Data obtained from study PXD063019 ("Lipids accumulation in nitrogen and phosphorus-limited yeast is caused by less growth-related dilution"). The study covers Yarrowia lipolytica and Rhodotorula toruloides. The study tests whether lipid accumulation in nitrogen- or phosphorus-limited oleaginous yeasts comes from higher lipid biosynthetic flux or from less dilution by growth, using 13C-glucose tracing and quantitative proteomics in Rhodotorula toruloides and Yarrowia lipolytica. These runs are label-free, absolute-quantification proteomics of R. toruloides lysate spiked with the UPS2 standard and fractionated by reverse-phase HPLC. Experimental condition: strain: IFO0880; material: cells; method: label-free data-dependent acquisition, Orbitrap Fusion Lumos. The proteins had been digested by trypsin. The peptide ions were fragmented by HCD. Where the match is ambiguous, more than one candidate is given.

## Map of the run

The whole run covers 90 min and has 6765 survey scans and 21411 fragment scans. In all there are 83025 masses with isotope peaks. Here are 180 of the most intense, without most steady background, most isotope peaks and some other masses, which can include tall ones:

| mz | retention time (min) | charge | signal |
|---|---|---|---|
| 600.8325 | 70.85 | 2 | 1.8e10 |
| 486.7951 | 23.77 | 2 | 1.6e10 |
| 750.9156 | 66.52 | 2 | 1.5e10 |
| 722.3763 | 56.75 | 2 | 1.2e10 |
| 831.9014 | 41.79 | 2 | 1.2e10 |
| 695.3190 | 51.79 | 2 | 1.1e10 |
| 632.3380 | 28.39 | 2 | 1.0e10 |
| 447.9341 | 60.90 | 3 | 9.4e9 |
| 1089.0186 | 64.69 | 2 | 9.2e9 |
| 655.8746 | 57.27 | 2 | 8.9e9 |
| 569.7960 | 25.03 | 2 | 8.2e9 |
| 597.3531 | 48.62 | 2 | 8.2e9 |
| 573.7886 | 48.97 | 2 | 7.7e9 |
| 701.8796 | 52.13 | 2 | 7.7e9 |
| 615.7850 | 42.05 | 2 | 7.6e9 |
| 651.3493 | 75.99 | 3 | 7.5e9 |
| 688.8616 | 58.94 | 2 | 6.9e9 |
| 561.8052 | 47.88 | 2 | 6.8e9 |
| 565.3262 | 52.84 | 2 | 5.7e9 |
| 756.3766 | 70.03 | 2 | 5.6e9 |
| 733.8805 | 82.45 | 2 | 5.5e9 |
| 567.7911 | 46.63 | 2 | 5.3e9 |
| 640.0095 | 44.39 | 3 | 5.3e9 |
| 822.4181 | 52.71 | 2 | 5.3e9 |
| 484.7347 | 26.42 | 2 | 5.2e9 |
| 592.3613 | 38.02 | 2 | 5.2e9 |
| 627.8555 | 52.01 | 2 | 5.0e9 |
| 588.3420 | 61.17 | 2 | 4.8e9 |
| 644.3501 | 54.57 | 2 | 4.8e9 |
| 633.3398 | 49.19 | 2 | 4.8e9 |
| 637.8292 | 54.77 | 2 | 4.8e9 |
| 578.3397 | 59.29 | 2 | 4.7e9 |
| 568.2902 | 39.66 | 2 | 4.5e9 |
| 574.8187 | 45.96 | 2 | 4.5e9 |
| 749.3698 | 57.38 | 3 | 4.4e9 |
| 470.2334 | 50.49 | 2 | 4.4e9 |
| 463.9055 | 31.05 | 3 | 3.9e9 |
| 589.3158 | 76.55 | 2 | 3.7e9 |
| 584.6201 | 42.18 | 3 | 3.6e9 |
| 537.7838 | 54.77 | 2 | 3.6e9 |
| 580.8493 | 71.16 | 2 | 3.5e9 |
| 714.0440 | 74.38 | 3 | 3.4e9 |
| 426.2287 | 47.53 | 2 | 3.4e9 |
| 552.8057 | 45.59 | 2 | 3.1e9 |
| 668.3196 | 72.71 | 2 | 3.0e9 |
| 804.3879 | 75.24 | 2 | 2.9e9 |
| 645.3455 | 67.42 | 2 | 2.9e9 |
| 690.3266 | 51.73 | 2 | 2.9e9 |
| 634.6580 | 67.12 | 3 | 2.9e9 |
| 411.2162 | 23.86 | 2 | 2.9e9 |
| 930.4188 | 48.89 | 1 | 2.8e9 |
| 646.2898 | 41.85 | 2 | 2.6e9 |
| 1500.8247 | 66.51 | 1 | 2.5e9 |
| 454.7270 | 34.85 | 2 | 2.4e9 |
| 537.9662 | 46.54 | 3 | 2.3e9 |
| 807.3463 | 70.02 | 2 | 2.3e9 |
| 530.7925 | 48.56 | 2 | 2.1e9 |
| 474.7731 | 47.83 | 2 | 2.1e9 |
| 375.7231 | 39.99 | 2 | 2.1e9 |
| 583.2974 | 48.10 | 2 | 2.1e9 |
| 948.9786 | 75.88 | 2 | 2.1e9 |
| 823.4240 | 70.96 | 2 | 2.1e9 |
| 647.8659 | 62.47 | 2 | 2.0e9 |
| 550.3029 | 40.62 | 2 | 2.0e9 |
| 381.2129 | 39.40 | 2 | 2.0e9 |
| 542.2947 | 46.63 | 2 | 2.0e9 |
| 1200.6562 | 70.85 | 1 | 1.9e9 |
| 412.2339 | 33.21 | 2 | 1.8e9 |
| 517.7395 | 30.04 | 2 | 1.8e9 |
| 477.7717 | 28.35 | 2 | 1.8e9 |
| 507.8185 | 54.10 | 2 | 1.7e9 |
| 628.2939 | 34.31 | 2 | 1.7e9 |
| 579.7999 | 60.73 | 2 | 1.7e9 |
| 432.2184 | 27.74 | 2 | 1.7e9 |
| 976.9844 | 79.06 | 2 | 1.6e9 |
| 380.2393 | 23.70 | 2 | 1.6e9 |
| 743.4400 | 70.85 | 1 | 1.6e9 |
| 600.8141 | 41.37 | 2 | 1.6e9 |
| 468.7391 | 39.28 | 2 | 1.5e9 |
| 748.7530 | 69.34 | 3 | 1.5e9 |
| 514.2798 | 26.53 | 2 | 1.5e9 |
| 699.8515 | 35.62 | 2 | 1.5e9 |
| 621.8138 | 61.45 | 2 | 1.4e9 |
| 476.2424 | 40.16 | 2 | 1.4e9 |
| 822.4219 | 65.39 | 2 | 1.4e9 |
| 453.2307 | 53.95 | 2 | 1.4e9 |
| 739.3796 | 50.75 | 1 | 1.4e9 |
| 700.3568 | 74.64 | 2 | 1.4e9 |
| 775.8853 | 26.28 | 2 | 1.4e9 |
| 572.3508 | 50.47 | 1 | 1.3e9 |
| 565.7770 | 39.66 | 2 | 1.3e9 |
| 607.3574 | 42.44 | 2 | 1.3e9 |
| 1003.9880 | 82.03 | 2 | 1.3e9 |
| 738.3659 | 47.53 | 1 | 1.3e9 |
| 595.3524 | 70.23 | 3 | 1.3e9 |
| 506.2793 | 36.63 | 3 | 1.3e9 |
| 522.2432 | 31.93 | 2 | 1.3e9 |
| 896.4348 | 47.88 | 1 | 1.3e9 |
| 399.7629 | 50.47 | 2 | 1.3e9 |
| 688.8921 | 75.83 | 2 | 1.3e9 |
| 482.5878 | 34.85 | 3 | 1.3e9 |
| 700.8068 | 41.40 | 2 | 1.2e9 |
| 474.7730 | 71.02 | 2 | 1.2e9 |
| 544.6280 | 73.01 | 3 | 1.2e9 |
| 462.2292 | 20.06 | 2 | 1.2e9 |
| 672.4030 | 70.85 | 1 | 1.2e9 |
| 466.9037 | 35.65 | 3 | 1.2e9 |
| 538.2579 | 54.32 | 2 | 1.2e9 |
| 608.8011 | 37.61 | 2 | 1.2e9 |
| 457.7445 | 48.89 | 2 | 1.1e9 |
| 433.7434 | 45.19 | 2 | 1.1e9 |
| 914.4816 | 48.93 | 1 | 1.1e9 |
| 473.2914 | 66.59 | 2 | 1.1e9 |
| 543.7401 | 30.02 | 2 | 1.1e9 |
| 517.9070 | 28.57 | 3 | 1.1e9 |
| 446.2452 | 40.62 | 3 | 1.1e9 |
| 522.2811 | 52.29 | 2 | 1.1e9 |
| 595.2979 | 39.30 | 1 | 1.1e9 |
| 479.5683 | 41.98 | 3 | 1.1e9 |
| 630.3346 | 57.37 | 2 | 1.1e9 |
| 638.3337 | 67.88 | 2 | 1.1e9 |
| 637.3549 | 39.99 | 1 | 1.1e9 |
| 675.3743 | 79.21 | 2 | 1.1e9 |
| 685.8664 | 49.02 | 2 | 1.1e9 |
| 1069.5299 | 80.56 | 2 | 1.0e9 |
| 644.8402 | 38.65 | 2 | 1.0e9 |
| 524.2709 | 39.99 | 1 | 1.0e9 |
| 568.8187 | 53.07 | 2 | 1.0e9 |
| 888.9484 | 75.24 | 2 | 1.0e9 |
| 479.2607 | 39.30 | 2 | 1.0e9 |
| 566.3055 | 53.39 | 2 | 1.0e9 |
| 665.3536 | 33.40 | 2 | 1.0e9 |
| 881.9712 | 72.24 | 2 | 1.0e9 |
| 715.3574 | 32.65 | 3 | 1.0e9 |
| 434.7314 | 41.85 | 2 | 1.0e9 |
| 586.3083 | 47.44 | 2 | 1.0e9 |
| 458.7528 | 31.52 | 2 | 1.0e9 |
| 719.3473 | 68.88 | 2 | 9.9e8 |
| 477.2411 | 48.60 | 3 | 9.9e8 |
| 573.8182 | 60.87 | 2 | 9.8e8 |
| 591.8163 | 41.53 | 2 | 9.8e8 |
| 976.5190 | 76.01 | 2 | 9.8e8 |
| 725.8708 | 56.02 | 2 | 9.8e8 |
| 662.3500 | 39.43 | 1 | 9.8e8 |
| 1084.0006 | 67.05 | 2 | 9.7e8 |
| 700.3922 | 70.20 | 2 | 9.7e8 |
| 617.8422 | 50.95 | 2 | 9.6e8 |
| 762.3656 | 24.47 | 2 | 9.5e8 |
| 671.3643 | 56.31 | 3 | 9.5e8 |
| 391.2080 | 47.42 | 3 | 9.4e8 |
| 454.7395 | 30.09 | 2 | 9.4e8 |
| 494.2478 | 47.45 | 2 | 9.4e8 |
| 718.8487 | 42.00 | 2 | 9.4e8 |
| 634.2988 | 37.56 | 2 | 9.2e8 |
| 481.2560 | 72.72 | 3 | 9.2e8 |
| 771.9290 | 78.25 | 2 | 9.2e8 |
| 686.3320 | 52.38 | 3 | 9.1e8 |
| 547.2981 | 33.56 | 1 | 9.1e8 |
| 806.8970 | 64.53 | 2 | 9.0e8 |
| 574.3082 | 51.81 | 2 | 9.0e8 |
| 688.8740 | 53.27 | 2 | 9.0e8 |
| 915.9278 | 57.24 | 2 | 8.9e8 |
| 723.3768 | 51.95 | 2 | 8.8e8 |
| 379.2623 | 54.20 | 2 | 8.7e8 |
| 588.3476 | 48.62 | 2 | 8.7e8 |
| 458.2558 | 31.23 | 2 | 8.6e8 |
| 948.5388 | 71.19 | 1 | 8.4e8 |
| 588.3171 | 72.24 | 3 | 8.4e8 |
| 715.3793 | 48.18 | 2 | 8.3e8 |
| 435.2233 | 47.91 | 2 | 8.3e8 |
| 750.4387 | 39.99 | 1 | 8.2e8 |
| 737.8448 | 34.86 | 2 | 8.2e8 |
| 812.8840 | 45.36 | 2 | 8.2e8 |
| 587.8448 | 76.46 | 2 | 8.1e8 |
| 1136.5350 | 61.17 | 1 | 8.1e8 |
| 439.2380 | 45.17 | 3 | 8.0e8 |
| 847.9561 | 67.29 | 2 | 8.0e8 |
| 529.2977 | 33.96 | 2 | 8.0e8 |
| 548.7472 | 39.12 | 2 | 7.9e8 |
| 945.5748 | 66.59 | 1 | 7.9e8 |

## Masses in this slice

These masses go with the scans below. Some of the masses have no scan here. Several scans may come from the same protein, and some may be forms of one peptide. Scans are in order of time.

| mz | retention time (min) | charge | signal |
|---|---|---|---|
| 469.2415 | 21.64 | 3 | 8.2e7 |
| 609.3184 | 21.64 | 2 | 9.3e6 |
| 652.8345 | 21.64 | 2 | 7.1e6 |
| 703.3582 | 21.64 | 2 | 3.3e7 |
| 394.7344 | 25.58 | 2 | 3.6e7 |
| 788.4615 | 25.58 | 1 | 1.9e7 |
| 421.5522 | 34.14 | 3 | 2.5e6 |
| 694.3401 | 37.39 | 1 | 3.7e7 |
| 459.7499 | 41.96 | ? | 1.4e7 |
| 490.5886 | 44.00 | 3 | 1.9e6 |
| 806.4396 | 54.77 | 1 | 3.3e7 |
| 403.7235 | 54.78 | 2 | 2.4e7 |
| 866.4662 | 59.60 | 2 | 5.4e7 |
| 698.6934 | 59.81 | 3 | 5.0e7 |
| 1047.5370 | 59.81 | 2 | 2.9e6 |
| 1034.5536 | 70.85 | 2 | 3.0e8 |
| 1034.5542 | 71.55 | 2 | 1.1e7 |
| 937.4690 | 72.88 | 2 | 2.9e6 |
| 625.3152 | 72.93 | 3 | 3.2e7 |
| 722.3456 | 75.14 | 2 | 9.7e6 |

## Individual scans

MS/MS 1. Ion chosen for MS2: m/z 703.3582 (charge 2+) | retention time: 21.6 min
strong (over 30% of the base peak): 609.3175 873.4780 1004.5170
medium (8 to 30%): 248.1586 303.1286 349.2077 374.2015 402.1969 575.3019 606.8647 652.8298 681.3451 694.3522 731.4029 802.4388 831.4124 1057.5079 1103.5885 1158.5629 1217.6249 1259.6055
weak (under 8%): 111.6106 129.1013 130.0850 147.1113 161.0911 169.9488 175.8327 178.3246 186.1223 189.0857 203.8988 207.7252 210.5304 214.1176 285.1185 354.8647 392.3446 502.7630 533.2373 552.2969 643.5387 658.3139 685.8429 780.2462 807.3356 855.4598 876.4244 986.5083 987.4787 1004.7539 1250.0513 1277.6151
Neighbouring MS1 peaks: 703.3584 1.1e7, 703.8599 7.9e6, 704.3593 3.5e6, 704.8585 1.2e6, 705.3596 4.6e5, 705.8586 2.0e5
Match: TSNVMAARPETTK
Posterior probability: 0.99
Peak identities: y1-H2O (129.1013) | y1-NH3 (130.0850) | y1 (147.1113) | a2 (161.0911) | int NV-CO (186.1223) | b2 (189.0857) | int NV (214.1176) | y2 (248.1586) | b3-H2O (285.1185) | b3 (303.1286) | y3 (349.2077) | a4 (374.2015) | b4 (402.1969) | y9^2+ (502.7630) | b5 (533.2373) | y10^2+ (552.2969) | y5 (575.3019) | y11^2+ (609.3175) | y12^2+ (652.8298) | prec-H2O^2+ (694.3522) | y6 (731.4029) | y7 (802.4388) | b8 (831.4124) | y8-H2O (855.4598) | y8 (873.4780) | y9-H2O (986.5083) | y9 (1004.5170) | b10 (1057.5079) | y10 (1103.5885) | b11 (1158.5629) | y11 (1217.6249) | b12 (1259.6055)

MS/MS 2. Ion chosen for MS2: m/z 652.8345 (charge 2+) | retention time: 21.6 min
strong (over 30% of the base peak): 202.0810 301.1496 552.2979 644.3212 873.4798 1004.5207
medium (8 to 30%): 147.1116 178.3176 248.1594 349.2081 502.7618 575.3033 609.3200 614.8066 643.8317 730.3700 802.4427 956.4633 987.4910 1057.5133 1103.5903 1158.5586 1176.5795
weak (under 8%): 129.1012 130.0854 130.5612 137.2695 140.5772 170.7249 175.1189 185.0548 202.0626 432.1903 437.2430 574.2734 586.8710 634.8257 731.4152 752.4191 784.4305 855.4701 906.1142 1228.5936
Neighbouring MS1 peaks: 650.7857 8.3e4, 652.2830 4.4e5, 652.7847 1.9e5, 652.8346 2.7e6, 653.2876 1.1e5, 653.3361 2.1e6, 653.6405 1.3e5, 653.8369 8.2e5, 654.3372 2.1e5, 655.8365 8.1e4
Against scan 1, the neutral mass is about 101.05 Da lighter. The two peak together, so the shorter may have broken off the longer in the ion source. Shared peaks include that scan's y5, y7, y8, y9, y9^2+, y10, y10^2+ and y11^2+. Shifted by that mass: scan 1's b3 to 202.0810 (b2 here), b4 to 301.1496 (b3 here), b5 to 432.1903 (b4 here), b8 to 730.3700 (b7 here), b10 to 956.4633 (b9 here).
Match: SNVMAARPETTK
Posterior probability: 0.99
Peak identities: y1-H2O (129.1012) | y1-NH3 (130.0854) | y1 (147.1116) | b2-NH3 (185.0548) | b2 (202.0810) | y2 (248.1594) | b3 (301.1496) | y3 (349.2081) | b4 (432.1903) | y8^2+ (437.2430) | y9^2+ (502.7618) | y10^2+ (552.2979) | y5 (575.3033) | y11^2+ (609.3200) | prec-H2O^2+ (643.8317) | prec-NH3^2+ (644.3212) | b7 (730.3700) | y7-H2O (784.4305) | y7 (802.4427) | y8-H2O (855.4701) | y8 (873.4798) | b9 (956.4633) | y9-NH3 (987.4910) | y9 (1004.5207) | b10 (1057.5133) | y10 (1103.5903) | b11 (1158.5586)

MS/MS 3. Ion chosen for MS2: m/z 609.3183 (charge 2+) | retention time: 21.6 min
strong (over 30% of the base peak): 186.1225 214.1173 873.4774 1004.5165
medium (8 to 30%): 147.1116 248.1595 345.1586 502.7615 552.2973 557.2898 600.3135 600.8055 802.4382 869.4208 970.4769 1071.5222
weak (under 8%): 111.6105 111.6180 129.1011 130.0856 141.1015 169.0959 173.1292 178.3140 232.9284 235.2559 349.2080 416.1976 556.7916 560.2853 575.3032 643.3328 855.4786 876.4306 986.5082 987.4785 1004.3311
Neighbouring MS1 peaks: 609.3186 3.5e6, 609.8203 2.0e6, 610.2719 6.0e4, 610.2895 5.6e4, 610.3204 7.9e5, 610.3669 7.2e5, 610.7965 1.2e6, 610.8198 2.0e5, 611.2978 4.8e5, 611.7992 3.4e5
Against scan 2, this peptide measures about 87.03 Da lighter. The two peak together, so the shorter may have broken off the longer in the ion source. The peaks in common include that scan's y2, y3, y5, y7, y8, y9, y9^2+ and y10^2+. Shifted by that mass: scan 2's b3 to 214.1173 (b2 here), b4 to 345.1586 (b3 here), b7 to 643.3328 (b6 here), b9 to 869.4208 (b8 here), b10 to 970.4769 (b9 here).
Match: NVMAARPETTK
Posterior probability: 0.99
Peak identities: y1-H2O (129.1011) | y1-NH3 (130.0856) | y1 (147.1116) | a2 (186.1225) | b2 (214.1173) | y2 (248.1595) | b3 (345.1586) | y3 (349.2080) | b4 (416.1976) | y9^2+ (502.7615) | y10^2+ (552.2973) | y5-H2O (557.2898) | y5 (575.3032) | prec-H2O^2+ (600.3135) | prec-NH3^2+ (600.8055) | b6 (643.3328) | y7 (802.4382) | b8 (869.4208) | y8 (873.4774) | b9 (970.4769) | y9-H2O (986.5082) | y9-NH3 (987.4785) | y9 (1004.5165) | b10 (1071.5222)

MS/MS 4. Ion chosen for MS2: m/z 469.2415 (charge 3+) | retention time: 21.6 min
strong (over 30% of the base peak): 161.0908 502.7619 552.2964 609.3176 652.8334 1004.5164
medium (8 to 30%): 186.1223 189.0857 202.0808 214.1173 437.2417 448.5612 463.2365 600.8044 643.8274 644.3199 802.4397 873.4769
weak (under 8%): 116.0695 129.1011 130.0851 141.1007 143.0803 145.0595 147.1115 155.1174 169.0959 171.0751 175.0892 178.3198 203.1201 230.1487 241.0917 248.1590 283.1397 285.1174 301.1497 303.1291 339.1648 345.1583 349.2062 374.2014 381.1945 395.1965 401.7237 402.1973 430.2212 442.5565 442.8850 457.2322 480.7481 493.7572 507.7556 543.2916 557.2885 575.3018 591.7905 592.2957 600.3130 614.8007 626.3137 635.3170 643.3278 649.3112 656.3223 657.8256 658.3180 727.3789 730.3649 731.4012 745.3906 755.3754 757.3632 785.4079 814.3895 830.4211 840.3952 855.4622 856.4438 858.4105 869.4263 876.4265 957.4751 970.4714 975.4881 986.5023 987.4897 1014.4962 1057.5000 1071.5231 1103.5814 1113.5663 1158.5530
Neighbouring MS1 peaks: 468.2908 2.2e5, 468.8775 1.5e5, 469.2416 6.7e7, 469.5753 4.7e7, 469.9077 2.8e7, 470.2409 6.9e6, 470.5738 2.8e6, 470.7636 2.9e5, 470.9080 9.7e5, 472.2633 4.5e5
Same neutral mass as scan 1, at another charge and at about the same time. Shared peaks include that scan's y7, y8, y9, y9^2+, y10, y10^2+, y11^2+ and y12^2+.
Match: TSNVMAARPETTK
Posterior probability: 0.99
Peak identities: y2-NH3^2+ (116.0695) | y1-H2O (129.1011) | y1-NH3 (130.0851) | int AA (143.0803) | y1 (147.1115) | a2 (161.0908) | b2-H2O (171.0751) | int NV-CO (186.1223) | b2 (189.0857) | int SN (202.0808) | int NV (214.1173) | y2-H2O (230.1487) | y2 (248.1590) | int SNV-H2O (283.1397) | b3-H2O (285.1174) | int SNV (301.1497) | b3 (303.1291) | int NVM (345.1583) | y3 (349.2062) | a4 (374.2014) | y7^2+ (401.7237) | b4 (402.1973) | int MAAR (430.2212) | y8^2+ (437.2417) | prec-H2O^3+ (463.2365) | y9-H2O^2+ (493.7572) | y9^2+ (502.7619) | y10-H2O^2+ (543.2916) | y10^2+ (552.2964) | y5-H2O (557.2885) | y5 (575.3018) | y11-H2O^2+ (600.3130) | y11-NH3^2+ (600.8044) | y11^2+ (609.3176) | y12-H2O^2+ (643.8274) | y12-NH3^2+ (644.3199) | y12^2+ (652.8334) | y6 (731.4012) | y7-NH3 (785.4079) | y7 (802.4397) | b8-NH3 (814.3895) | y8-H2O (855.4622) | y8-NH3 (856.4438) | y8 (873.4769) | y9-H2O (986.5023) | y9-NH3 (987.4897) | y9 (1004.5164) | b10 (1057.5000) | y10 (1103.5814) | b11 (1158.5530)

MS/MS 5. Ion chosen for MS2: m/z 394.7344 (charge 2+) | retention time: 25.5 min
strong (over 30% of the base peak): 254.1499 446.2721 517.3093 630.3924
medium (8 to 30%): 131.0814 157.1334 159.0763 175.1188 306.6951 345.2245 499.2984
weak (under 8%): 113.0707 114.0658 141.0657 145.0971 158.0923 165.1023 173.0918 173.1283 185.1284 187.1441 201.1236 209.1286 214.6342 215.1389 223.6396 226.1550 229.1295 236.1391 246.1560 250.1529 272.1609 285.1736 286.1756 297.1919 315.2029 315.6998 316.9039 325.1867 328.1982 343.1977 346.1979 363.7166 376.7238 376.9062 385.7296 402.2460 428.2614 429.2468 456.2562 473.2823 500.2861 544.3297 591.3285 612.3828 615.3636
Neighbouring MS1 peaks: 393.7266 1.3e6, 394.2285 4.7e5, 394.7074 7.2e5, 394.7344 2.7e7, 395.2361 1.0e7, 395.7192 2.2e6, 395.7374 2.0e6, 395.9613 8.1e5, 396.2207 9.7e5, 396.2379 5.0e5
Match: GTLATVAR
Posterior probability: 0.99
Peak identities: a2 (131.0814) | b2-H2O (141.0657) | int AT-CO (145.0971) | int LA-CO (157.1334) | y1-NH3 (158.0923) | b2 (159.0763) | int AT (173.0918) | int TV-CO (173.1283) | y1 (175.1188) | int LA (185.1284) | int TL-CO (187.1441) | int TV (201.1236) | y4-H2O^2+ (214.6342) | int TL (215.1389) | y4^2+ (223.6396) | y2-NH3 (229.1295) | y2 (246.1560) | y5-H2O^2+ (250.1529) | b3-H2O (254.1499) | b3 (272.1609) | int TLA (286.1756) | y6-H2O^2+ (306.6951) | a4 (315.2029) | y6^2+ (315.6998) | b4-H2O (325.1867) | y3-NH3 (328.1982) | b4 (343.1977) | y3 (345.2245) | prec-H2O^2+ (385.7296) | y4-H2O (428.2614) | y4-NH3 (429.2468) | y4 (446.2721) | y5-H2O (499.2984) | y5-NH3 (500.2861) | y5 (517.3093) | y6-H2O (612.3828) | y6 (630.3924)

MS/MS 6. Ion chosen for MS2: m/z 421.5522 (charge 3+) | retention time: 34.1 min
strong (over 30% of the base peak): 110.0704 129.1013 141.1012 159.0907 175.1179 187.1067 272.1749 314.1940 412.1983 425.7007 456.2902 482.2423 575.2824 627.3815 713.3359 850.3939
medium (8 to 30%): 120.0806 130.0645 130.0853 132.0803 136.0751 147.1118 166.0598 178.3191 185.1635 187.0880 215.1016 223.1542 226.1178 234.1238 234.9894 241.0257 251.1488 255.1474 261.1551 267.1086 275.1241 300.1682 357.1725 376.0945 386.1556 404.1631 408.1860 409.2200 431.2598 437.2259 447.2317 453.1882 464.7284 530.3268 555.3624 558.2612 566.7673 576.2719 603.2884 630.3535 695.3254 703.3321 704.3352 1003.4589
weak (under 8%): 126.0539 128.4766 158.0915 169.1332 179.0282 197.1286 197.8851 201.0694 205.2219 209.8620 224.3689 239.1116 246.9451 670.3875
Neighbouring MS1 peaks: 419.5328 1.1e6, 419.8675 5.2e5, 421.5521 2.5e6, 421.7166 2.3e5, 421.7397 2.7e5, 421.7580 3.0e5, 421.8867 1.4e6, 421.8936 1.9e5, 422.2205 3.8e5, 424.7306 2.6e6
Match: IWLHHEWNK
Posterior probability: 0.99
Peak identities: H immonium (110.0704) | y1-H2O (129.1013) | y1-NH3 (130.0853) | y1 (147.1118) | W immonium (159.0907) | int LH-CO (223.1542) | int HE-CO (239.1116) | int LH (251.1488) | y2 (261.1551) | int HE (267.1086) | a2 (272.1749) | int HH (275.1241) | b2 (300.1682) | y5^2+ (357.1725) | y6^2+ (425.7007) | int WLH (437.2259) | y3 (447.2317) | int HEW (453.1882) | y7^2+ (482.2423) | y4-H2O (558.2612) | y8-NH3^2+ (566.7673) | y8^2+ (575.2824) | y4 (576.2719) | y5-H2O (695.3254) | y5 (713.3359) | y6 (850.3939)

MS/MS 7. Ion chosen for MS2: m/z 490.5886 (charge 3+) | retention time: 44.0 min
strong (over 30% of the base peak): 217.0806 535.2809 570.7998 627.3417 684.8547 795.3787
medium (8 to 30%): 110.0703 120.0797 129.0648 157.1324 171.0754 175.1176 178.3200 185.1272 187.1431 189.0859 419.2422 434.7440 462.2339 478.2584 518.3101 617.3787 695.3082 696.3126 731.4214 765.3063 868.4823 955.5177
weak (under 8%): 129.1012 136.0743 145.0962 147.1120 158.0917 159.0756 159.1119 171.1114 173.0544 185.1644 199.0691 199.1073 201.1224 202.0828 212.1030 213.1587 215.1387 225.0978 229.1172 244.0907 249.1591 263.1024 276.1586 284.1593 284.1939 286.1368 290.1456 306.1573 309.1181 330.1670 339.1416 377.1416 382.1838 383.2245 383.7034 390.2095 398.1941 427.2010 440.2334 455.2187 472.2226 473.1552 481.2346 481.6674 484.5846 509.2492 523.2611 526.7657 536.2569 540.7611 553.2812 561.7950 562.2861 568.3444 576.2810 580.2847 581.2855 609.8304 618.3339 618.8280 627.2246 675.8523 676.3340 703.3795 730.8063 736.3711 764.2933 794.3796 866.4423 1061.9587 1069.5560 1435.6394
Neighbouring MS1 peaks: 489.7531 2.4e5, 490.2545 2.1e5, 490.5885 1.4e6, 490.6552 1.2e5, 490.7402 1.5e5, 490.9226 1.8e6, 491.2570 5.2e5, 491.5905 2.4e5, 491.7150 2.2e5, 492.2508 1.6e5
Match: TDLANSHNVVLMR
Posterior probability: 0.99
Peak identities: H immonium (110.0703) | int LA-CO (157.1324) | y1-NH3 (158.0917) | y1 (175.1176) | int LA (185.1272) | int VL-CO (185.1644) | a2 (189.0859) | b2-H2O (199.0691) | int DL-CO (201.1224) | int NS (202.0828) | int VL (213.1587) | b2 (217.0806) | int SH (225.0978) | int DL (229.1172) | y2 (306.1573) | b3 (330.1670) | int NSH (339.1416) | y3 (419.2422) | y7^2+ (434.7440) | y8^2+ (478.2584) | prec-H2O^3+ (484.5846) | y4 (518.3101) | y9-NH3^2+ (526.7657) | y9^2+ (535.2809) | y10-H2O^2+ (561.7950) | y10-NH3^2+ (562.2861) | y10^2+ (570.7998) | y5 (617.3787) | y11-H2O^2+ (618.3339) | y11-NH3^2+ (618.8280) | y11^2+ (627.3417) | y12-H2O^2+ (675.8523) | y12^2+ (684.8547) | y6 (731.4214) | y7 (868.4823) | y8 (955.5177) | y9 (1069.5560)

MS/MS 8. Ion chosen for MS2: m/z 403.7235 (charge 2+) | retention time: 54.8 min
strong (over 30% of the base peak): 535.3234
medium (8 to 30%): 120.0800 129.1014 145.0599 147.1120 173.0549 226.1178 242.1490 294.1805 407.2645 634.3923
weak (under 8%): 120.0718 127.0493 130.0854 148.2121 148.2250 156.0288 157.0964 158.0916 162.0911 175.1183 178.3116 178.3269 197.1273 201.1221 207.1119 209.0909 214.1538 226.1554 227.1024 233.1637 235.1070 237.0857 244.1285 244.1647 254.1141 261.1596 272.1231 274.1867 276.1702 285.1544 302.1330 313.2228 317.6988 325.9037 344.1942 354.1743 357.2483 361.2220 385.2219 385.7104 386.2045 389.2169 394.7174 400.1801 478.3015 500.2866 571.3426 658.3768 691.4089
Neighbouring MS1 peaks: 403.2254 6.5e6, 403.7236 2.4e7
Match: DGVGALFK
Posterior probability: 0.99
Peak identities: F immonium (120.0800) | y1-H2O (129.1014) | y1-NH3 (130.0854) | a2 (145.0599) | y1 (147.1120) | int GV (157.0964) | b2 (173.0549) | int LF-CO (233.1637) | int GAL (242.1490) | a3 (244.1285) | b3-H2O (254.1141) | int LF (261.1596) | b3 (272.1231) | y2-H2O (276.1702) | int GVGA (285.1544) | y2 (294.1805) | y6^2+ (317.6988) | int GALF (389.2169) | prec-H2O^2+ (394.7174) | b5 (400.1801) | y3 (407.2645) | y4 (478.3015) | y5 (535.3234) | y6 (634.3923) | y7 (691.4089)

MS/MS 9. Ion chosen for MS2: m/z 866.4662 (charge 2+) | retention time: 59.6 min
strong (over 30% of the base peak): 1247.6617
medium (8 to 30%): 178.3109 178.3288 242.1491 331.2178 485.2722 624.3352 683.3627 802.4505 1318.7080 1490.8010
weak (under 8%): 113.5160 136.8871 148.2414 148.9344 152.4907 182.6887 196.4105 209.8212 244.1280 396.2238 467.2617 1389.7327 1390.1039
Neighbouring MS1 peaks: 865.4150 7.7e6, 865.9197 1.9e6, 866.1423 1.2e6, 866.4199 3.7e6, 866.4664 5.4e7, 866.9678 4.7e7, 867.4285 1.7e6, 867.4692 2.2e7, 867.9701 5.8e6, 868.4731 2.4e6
Match: LQTAAPGQYTGALDVVK
Posterior probability: 0.90
Peak identities: b2 (242.1491) | int TAA (244.1280) | b4-H2O (396.2238) | b5-H2O (467.2617) | b5 (485.2722) | y12^2+ (624.3352) | y12 (1247.6617) | y13 (1318.7080) | y14 (1389.7327) | y15 (1490.8010)

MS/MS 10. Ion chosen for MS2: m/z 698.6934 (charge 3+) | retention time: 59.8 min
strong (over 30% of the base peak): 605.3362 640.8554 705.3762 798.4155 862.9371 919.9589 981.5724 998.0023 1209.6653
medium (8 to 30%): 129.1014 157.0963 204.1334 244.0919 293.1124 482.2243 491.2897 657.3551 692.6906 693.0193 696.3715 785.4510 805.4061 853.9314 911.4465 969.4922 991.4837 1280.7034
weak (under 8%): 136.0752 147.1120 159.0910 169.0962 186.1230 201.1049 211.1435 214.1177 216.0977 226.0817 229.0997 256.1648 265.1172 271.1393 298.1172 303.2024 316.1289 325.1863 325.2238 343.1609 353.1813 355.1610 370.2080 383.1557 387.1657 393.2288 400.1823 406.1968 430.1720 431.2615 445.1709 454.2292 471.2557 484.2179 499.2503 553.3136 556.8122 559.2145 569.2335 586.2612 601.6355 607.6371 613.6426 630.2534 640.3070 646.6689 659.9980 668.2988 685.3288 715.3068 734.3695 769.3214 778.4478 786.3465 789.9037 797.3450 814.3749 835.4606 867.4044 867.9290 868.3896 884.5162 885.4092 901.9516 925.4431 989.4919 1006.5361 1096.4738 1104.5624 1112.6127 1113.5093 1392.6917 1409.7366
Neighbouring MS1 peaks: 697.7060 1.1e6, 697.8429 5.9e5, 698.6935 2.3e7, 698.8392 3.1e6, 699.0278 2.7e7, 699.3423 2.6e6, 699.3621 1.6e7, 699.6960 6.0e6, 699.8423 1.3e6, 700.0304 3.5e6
Match: VGVNEWEAPMPVKPEQVGK
Posterior probability: 0.99
Peak identities: a2 (129.1014) | y1 (147.1120) | b2 (157.0963) | W immonium (159.0910) | int AP (169.0962) | y2-H2O (186.1230) | int PM-CO (201.1049) | y2 (204.1334) | int VN (214.1177) | int NE-CO (216.0977) | int NE-H2O (226.0817) | int PM (229.0997) | int NE (244.0919) | b3 (256.1648) | int GVN (271.1393) | int EW-H2O (298.1172) | y3 (303.2024) | int EW (316.1289) | int PVK (325.2238) | int VNE (343.1609) | b4-NH3 (353.1813) | int PEQ (355.1610) | b4 (370.2080) | int WEA (387.1657) | y7^2+ (393.2288) | int GVNE (400.1823) | int NEW (430.1720) | y4 (431.2615) | int EWE (445.1709) | int PEQV (454.2292) | a5 (471.2557) | b5-NH3 (482.2243) | int WEAP (484.2179) | y9^2+ (491.2897) | b5 (499.2503) | int PMPVK (553.3136) | y10^2+ (556.8122) | int NEWE (559.2145) | y11^2+ (605.3362) | y16^3+ (613.6426) | y12^2+ (640.8554) | y6 (657.3551) | b6-NH3 (668.2988) | b6 (685.3288) | prec-H2O^3+ (692.6906) | prec-NH3^3+ (693.0193) | y13-H2O^2+ (696.3715) | y13^2+ (705.3762) | y7 (785.4510) | y14-NH3^2+ (789.9037) | b7-NH3 (797.3450) | y14^2+ (798.4155) | b7 (814.3749) | y15-H2O^2+ (853.9314) | y15^2+ (862.9371) | b8-H2O (867.4044) | b8-NH3 (868.3896) | y8 (884.5162) | b8 (885.4092) | y16-NH3^2+ (911.4465) | y16^2+ (919.9589) | y17^2+ (969.4922) | y9 (981.5724) | y18-NH3^2+ (989.4919) | y18^2+ (998.0023) | b10-NH3 (1096.4738) | y10 (1112.6127) | b10 (1113.5093) | y11 (1209.6653) | y12 (1280.7034) | y13 (1409.7366)
Likely co-fragmented peptide: YEIWASTDLGNK (2+), giving b2 (293.1124) | b3 (406.1968) | y7 (734.3695) | y8 (805.4061) | y9 (991.4837) | y10 (1104.5624)

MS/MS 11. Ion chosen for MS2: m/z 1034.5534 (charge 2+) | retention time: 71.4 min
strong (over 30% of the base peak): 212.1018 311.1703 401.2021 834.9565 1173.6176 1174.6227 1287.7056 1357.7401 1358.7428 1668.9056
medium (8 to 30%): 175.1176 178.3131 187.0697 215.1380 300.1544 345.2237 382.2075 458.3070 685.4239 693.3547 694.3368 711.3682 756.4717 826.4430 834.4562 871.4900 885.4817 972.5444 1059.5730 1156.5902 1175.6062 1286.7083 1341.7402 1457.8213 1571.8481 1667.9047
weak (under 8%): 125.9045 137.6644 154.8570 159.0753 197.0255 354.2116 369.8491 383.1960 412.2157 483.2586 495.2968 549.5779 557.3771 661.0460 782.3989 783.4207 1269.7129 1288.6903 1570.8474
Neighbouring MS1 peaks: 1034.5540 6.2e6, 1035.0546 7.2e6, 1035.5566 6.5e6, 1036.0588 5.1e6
Match: GEITPNVALNSTDAQVLAVR
Posterior probability: 0.99
Peak identities: a2 (159.0753) | y1 (175.1176) | b2 (187.0697) | b3 (300.1544) | int PNV (311.1703) | y3 (345.2237) | int PNVA (382.2075) | b4-H2O (383.1960) | b4 (401.2021) | int TPNV (412.2157) | y4 (458.3070) | y5 (557.3771) | b7-H2O (693.3547) | b7-NH3 (694.3368) | b7 (711.3682) | y7 (756.4717) | b8 (782.3989) | y16^2+ (834.4562) | y8 (871.4900) | y9 (972.5444) | y10 (1059.5730) | y11-NH3 (1156.5902) | y11 (1173.6176) | y11 iso1 (1174.6227) | y12 (1286.7083) | y13 (1357.7401) | y15 (1570.8474) | y15 iso1 (1571.8481) | y16 (1667.9047)

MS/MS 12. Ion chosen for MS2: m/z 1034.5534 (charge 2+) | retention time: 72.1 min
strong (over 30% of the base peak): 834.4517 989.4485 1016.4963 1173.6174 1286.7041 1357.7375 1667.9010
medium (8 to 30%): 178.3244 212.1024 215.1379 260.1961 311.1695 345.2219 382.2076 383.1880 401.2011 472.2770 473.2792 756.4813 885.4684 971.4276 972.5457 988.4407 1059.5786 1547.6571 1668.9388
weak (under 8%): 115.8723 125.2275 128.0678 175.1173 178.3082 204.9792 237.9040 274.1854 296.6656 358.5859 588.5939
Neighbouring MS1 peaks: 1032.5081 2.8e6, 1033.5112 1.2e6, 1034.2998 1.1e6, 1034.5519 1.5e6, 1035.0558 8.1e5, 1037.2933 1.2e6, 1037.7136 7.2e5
The same precursor as scan 11. Shared peaks include that scan's y7, y9, y10, y11, y12, y13, y16 and y16^2+.
Match: GEITPNVALNSTDAQVLAVR
Posterior probability: 0.99
Peak identities: y1 (175.1173) | int PN (212.1024) | int IT (215.1379) | y2 (274.1854) | int PNV (311.1695) | y3 (345.2219) | int PNVA (382.2076) | b4-H2O (383.1880) | b4 (401.2011) | y7 (756.4813) | y16^2+ (834.4517) | y9 (972.5457) | y10 (1059.5786) | y11 (1173.6174) | y12 (1286.7041) | y13 (1357.7375) | y16 (1667.9010)

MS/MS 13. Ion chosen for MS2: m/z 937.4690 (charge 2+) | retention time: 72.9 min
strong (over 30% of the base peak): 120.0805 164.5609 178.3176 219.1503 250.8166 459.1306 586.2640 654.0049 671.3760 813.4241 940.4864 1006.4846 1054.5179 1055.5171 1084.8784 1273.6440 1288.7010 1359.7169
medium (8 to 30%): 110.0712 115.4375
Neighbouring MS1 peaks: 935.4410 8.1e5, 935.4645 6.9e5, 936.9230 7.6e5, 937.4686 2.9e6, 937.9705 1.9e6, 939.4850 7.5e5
Match: TFHEAPEEFNVEALIK
Posterior probability: 0.60
Runners-up: another sequence or form (0.40)
Peak identities: H immonium (110.0712) | F immonium (120.0805) | b5 (586.2640) | y14^2+ (813.4241) | y11 (1288.7010) | y12 (1359.7169)

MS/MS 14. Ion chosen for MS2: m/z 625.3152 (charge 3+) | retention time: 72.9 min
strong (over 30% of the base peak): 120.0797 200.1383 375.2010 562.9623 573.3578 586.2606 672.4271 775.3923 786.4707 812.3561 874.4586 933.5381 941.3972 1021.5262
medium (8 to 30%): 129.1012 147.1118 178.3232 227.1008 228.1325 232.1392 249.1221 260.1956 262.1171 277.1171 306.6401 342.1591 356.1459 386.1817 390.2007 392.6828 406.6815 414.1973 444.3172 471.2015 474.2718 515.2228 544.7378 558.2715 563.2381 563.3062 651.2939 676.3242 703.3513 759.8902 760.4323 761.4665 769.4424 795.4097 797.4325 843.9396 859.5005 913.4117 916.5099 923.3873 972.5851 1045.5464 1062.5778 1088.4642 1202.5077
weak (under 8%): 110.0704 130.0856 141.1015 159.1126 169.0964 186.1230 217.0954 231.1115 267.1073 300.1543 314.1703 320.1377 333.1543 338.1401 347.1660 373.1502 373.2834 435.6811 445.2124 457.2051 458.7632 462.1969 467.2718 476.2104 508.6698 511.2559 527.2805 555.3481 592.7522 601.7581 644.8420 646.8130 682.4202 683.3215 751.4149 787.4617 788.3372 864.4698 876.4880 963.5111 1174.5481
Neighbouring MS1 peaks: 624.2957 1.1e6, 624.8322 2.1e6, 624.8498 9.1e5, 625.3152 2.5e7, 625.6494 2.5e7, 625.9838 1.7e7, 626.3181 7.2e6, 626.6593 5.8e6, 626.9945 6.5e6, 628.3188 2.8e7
Match: TFHEAPEEFNVEALIK
Posterior probability: 0.99
Peak identities: H immonium (110.0704) | F immonium (120.0797) | y1-H2O (129.1012) | y1-NH3 (130.0856) | int AP-CO (141.1015) | y1 (147.1118) | int AP (169.0964) | int PE (227.1008) | b2-H2O (231.1115) | b2 (249.1221) | y2 (260.1956) | int FN (262.1171) | int HE (267.1073) | int EF (277.1171) | int VEA (300.1543) | int EAL (314.1703) | b6-H2O^2+ (333.1543) | b6^2+ (342.1591) | int PEE (356.1459) | y3 (373.2834) | b3 (386.1817) | b7^2+ (406.6815) | int NVEA (414.1973) | y4 (444.3172) | y8-NH3^2+ (458.7632) | b8-H2O^2+ (462.1969) | y8^2+ (467.2718) | b8^2+ (471.2015) | b4 (515.2228) | b9^2+ (544.7378) | y5-H2O (555.3481) | y5 (573.3578) | b5 (586.2606) | b10-H2O^2+ (592.7522) | b10^2+ (601.7581) | y11^2+ (644.8420) | b11^2+ (651.2939) | y6 (672.4271) | y7-NH3 (769.4424) | y7 (786.4707) | b7 (812.3561) | y8-NH3 (916.5099) | b8-H2O (923.3873) | y8 (933.5381) | b8 (941.3972) | y9-NH3 (1045.5464) | y9 (1062.5778) | b9 (1088.4642) | b10 (1202.5077)

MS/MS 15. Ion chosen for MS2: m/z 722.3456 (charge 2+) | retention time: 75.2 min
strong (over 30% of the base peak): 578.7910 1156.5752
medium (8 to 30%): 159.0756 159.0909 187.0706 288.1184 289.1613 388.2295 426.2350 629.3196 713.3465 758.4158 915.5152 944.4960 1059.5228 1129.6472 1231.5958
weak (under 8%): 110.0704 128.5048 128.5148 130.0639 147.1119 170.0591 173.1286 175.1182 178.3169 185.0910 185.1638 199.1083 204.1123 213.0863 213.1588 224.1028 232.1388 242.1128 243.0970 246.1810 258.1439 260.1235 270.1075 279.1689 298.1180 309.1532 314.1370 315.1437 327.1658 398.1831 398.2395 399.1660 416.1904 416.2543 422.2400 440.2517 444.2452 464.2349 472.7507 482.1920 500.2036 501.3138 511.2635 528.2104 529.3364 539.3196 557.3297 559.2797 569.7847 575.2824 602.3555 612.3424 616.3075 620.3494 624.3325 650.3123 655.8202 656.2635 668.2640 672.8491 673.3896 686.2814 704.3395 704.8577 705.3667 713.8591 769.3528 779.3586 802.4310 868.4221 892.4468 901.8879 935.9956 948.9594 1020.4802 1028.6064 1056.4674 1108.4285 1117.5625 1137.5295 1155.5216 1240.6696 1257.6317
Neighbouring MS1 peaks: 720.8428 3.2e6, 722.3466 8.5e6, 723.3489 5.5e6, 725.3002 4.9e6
Match: N[Deamidated]ATPDWEQLVGGR
Posterior probability: 0.98
Peak identities: a2 (159.0756) | W immonium (159.0909) | y1 (175.1182) | int PD-CO (185.0910) | int LV-CO (185.1638) | b2 (187.0706) | int TP (199.1083) | int PD (213.0863) | int LV (213.1588) | y2 (232.1388) | a3 (260.1235) | b3-H2O (270.1075) | b3 (288.1184) | y3 (289.1613) | int TPD (314.1370) | y4 (388.2295) | int QLVG (398.2395) | int PDW (399.1660) | y8-NH3^2+ (464.2349) | y8^2+ (472.7507) | b5-H2O (482.1920) | b5 (500.2036) | y5 (501.3138) | int PDWE (528.2104) | y10-H2O^2+ (569.7847) | y10^2+ (578.7910) | y6-NH3 (612.3424) | y11^2+ (629.3196) | y12-H2O^2+ (655.8202) | int PDWEQ (656.2635) | b6-H2O (668.2640) | b6 (686.2814) | prec-H2O^2+ (713.3465) | y7 (758.4158) | int PDWEQL (769.3528) | y8 (944.4960) | b9 (1056.4674) | y9 (1059.5228) | b10-H2O (1137.5295) | b10 (1155.5216) | y10 (1156.5752) | y11 (1257.6317)

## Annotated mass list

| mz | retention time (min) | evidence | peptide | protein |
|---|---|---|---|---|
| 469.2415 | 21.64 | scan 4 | TSNVMAARPETTK | RHTO0S06e06480g1_1 (A0A061AW45) |
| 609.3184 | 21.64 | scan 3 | NVMAARPETTK | RHTO0S06e06480g1_1 (A0A061AW45) |
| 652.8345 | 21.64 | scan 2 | SNVMAARPETTK | RHTO0S06e06480g1_1 (A0A061AW45) |
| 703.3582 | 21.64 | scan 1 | TSNVMAARPETTK | RHTO0S06e06480g1_1 (A0A061AW45) |
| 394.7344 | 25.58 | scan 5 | GTLATVAR | FGENESH: predicted gene_10.30 protein (A0A0K3CKX2) |
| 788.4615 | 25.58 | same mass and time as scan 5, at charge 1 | GTLATVAR | FGENESH: predicted gene_10.30 protein (A0A0K3CKX2) |
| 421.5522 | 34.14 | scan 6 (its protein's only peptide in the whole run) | IWLHHEWNK | Proteophosphoglycan 5 (A0A2T0A719) (rests on one peptide) |
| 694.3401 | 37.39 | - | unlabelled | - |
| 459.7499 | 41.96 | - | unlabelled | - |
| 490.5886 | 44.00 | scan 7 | TDLANSHNVVLMR | RHTO0S06e06480g1_1 (A0A061AW45) |
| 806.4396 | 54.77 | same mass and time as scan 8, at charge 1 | DGVGALFK | FGENESH: predicted gene_10.30 protein (A0A0K3CKX2) |
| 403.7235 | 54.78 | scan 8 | DGVGALFK | FGENESH: predicted gene_10.30 protein (A0A0K3CKX2) |
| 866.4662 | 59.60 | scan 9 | LQTAAPGQYTGALDVVK | FGENESH: predicted gene_10.30 protein (A0A0K3CKX2) |
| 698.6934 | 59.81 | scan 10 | VGVNEWEAPMPVKPEQVGK | FGENESH: predicted gene_10.30 protein (A0A0K3CKX2) |
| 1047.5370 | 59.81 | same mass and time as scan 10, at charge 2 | VGVNEWEAPMPVKPEQVGK | FGENESH: predicted gene_10.30 protein (A0A0K3CKX2) |
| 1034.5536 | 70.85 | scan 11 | GEITPNVALNSTDAQVLAVR | RHTO0S06e06480g1_1 (A0A061AW45) |
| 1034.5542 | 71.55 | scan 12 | GEITPNVALNSTDAQVLAVR | RHTO0S06e06480g1_1 (A0A061AW45) |
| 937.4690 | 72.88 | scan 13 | TFHEAPEEFNVEALIK (uncertain) | RHTO0S06e06480g1_1 (A0A061AW45), if the peptide is right |
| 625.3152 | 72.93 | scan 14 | TFHEAPEEFNVEALIK | RHTO0S06e06480g1_1 (A0A061AW45) |
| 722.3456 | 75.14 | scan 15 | N[Deamidated]ATPDWEQLVGGR | RHTO0S06e06480g1_1 (A0A061AW45) |

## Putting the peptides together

- Scans 1, 2, 3, 4, 7, 11, 12, 14 and 15: 7 peptides of RHTO0S06e06480g1_1 (RHTO0S_06e06480g, A0A061AW45). These scans cover residues 42-54, 92-104, 286-318 and 342-357 of its 366 residues. Scan 13 may belong here too.
- Scans 5, 8, 9 and 10: 4 peptides of FGENESH: predicted gene_10.30 protein (FGENESH: predicted gene_10.30, A0A0K3CKX2). These scans cover residues 259-277, 1843-1859, 1974-1981 and 2062-2069 of its 2144 residues.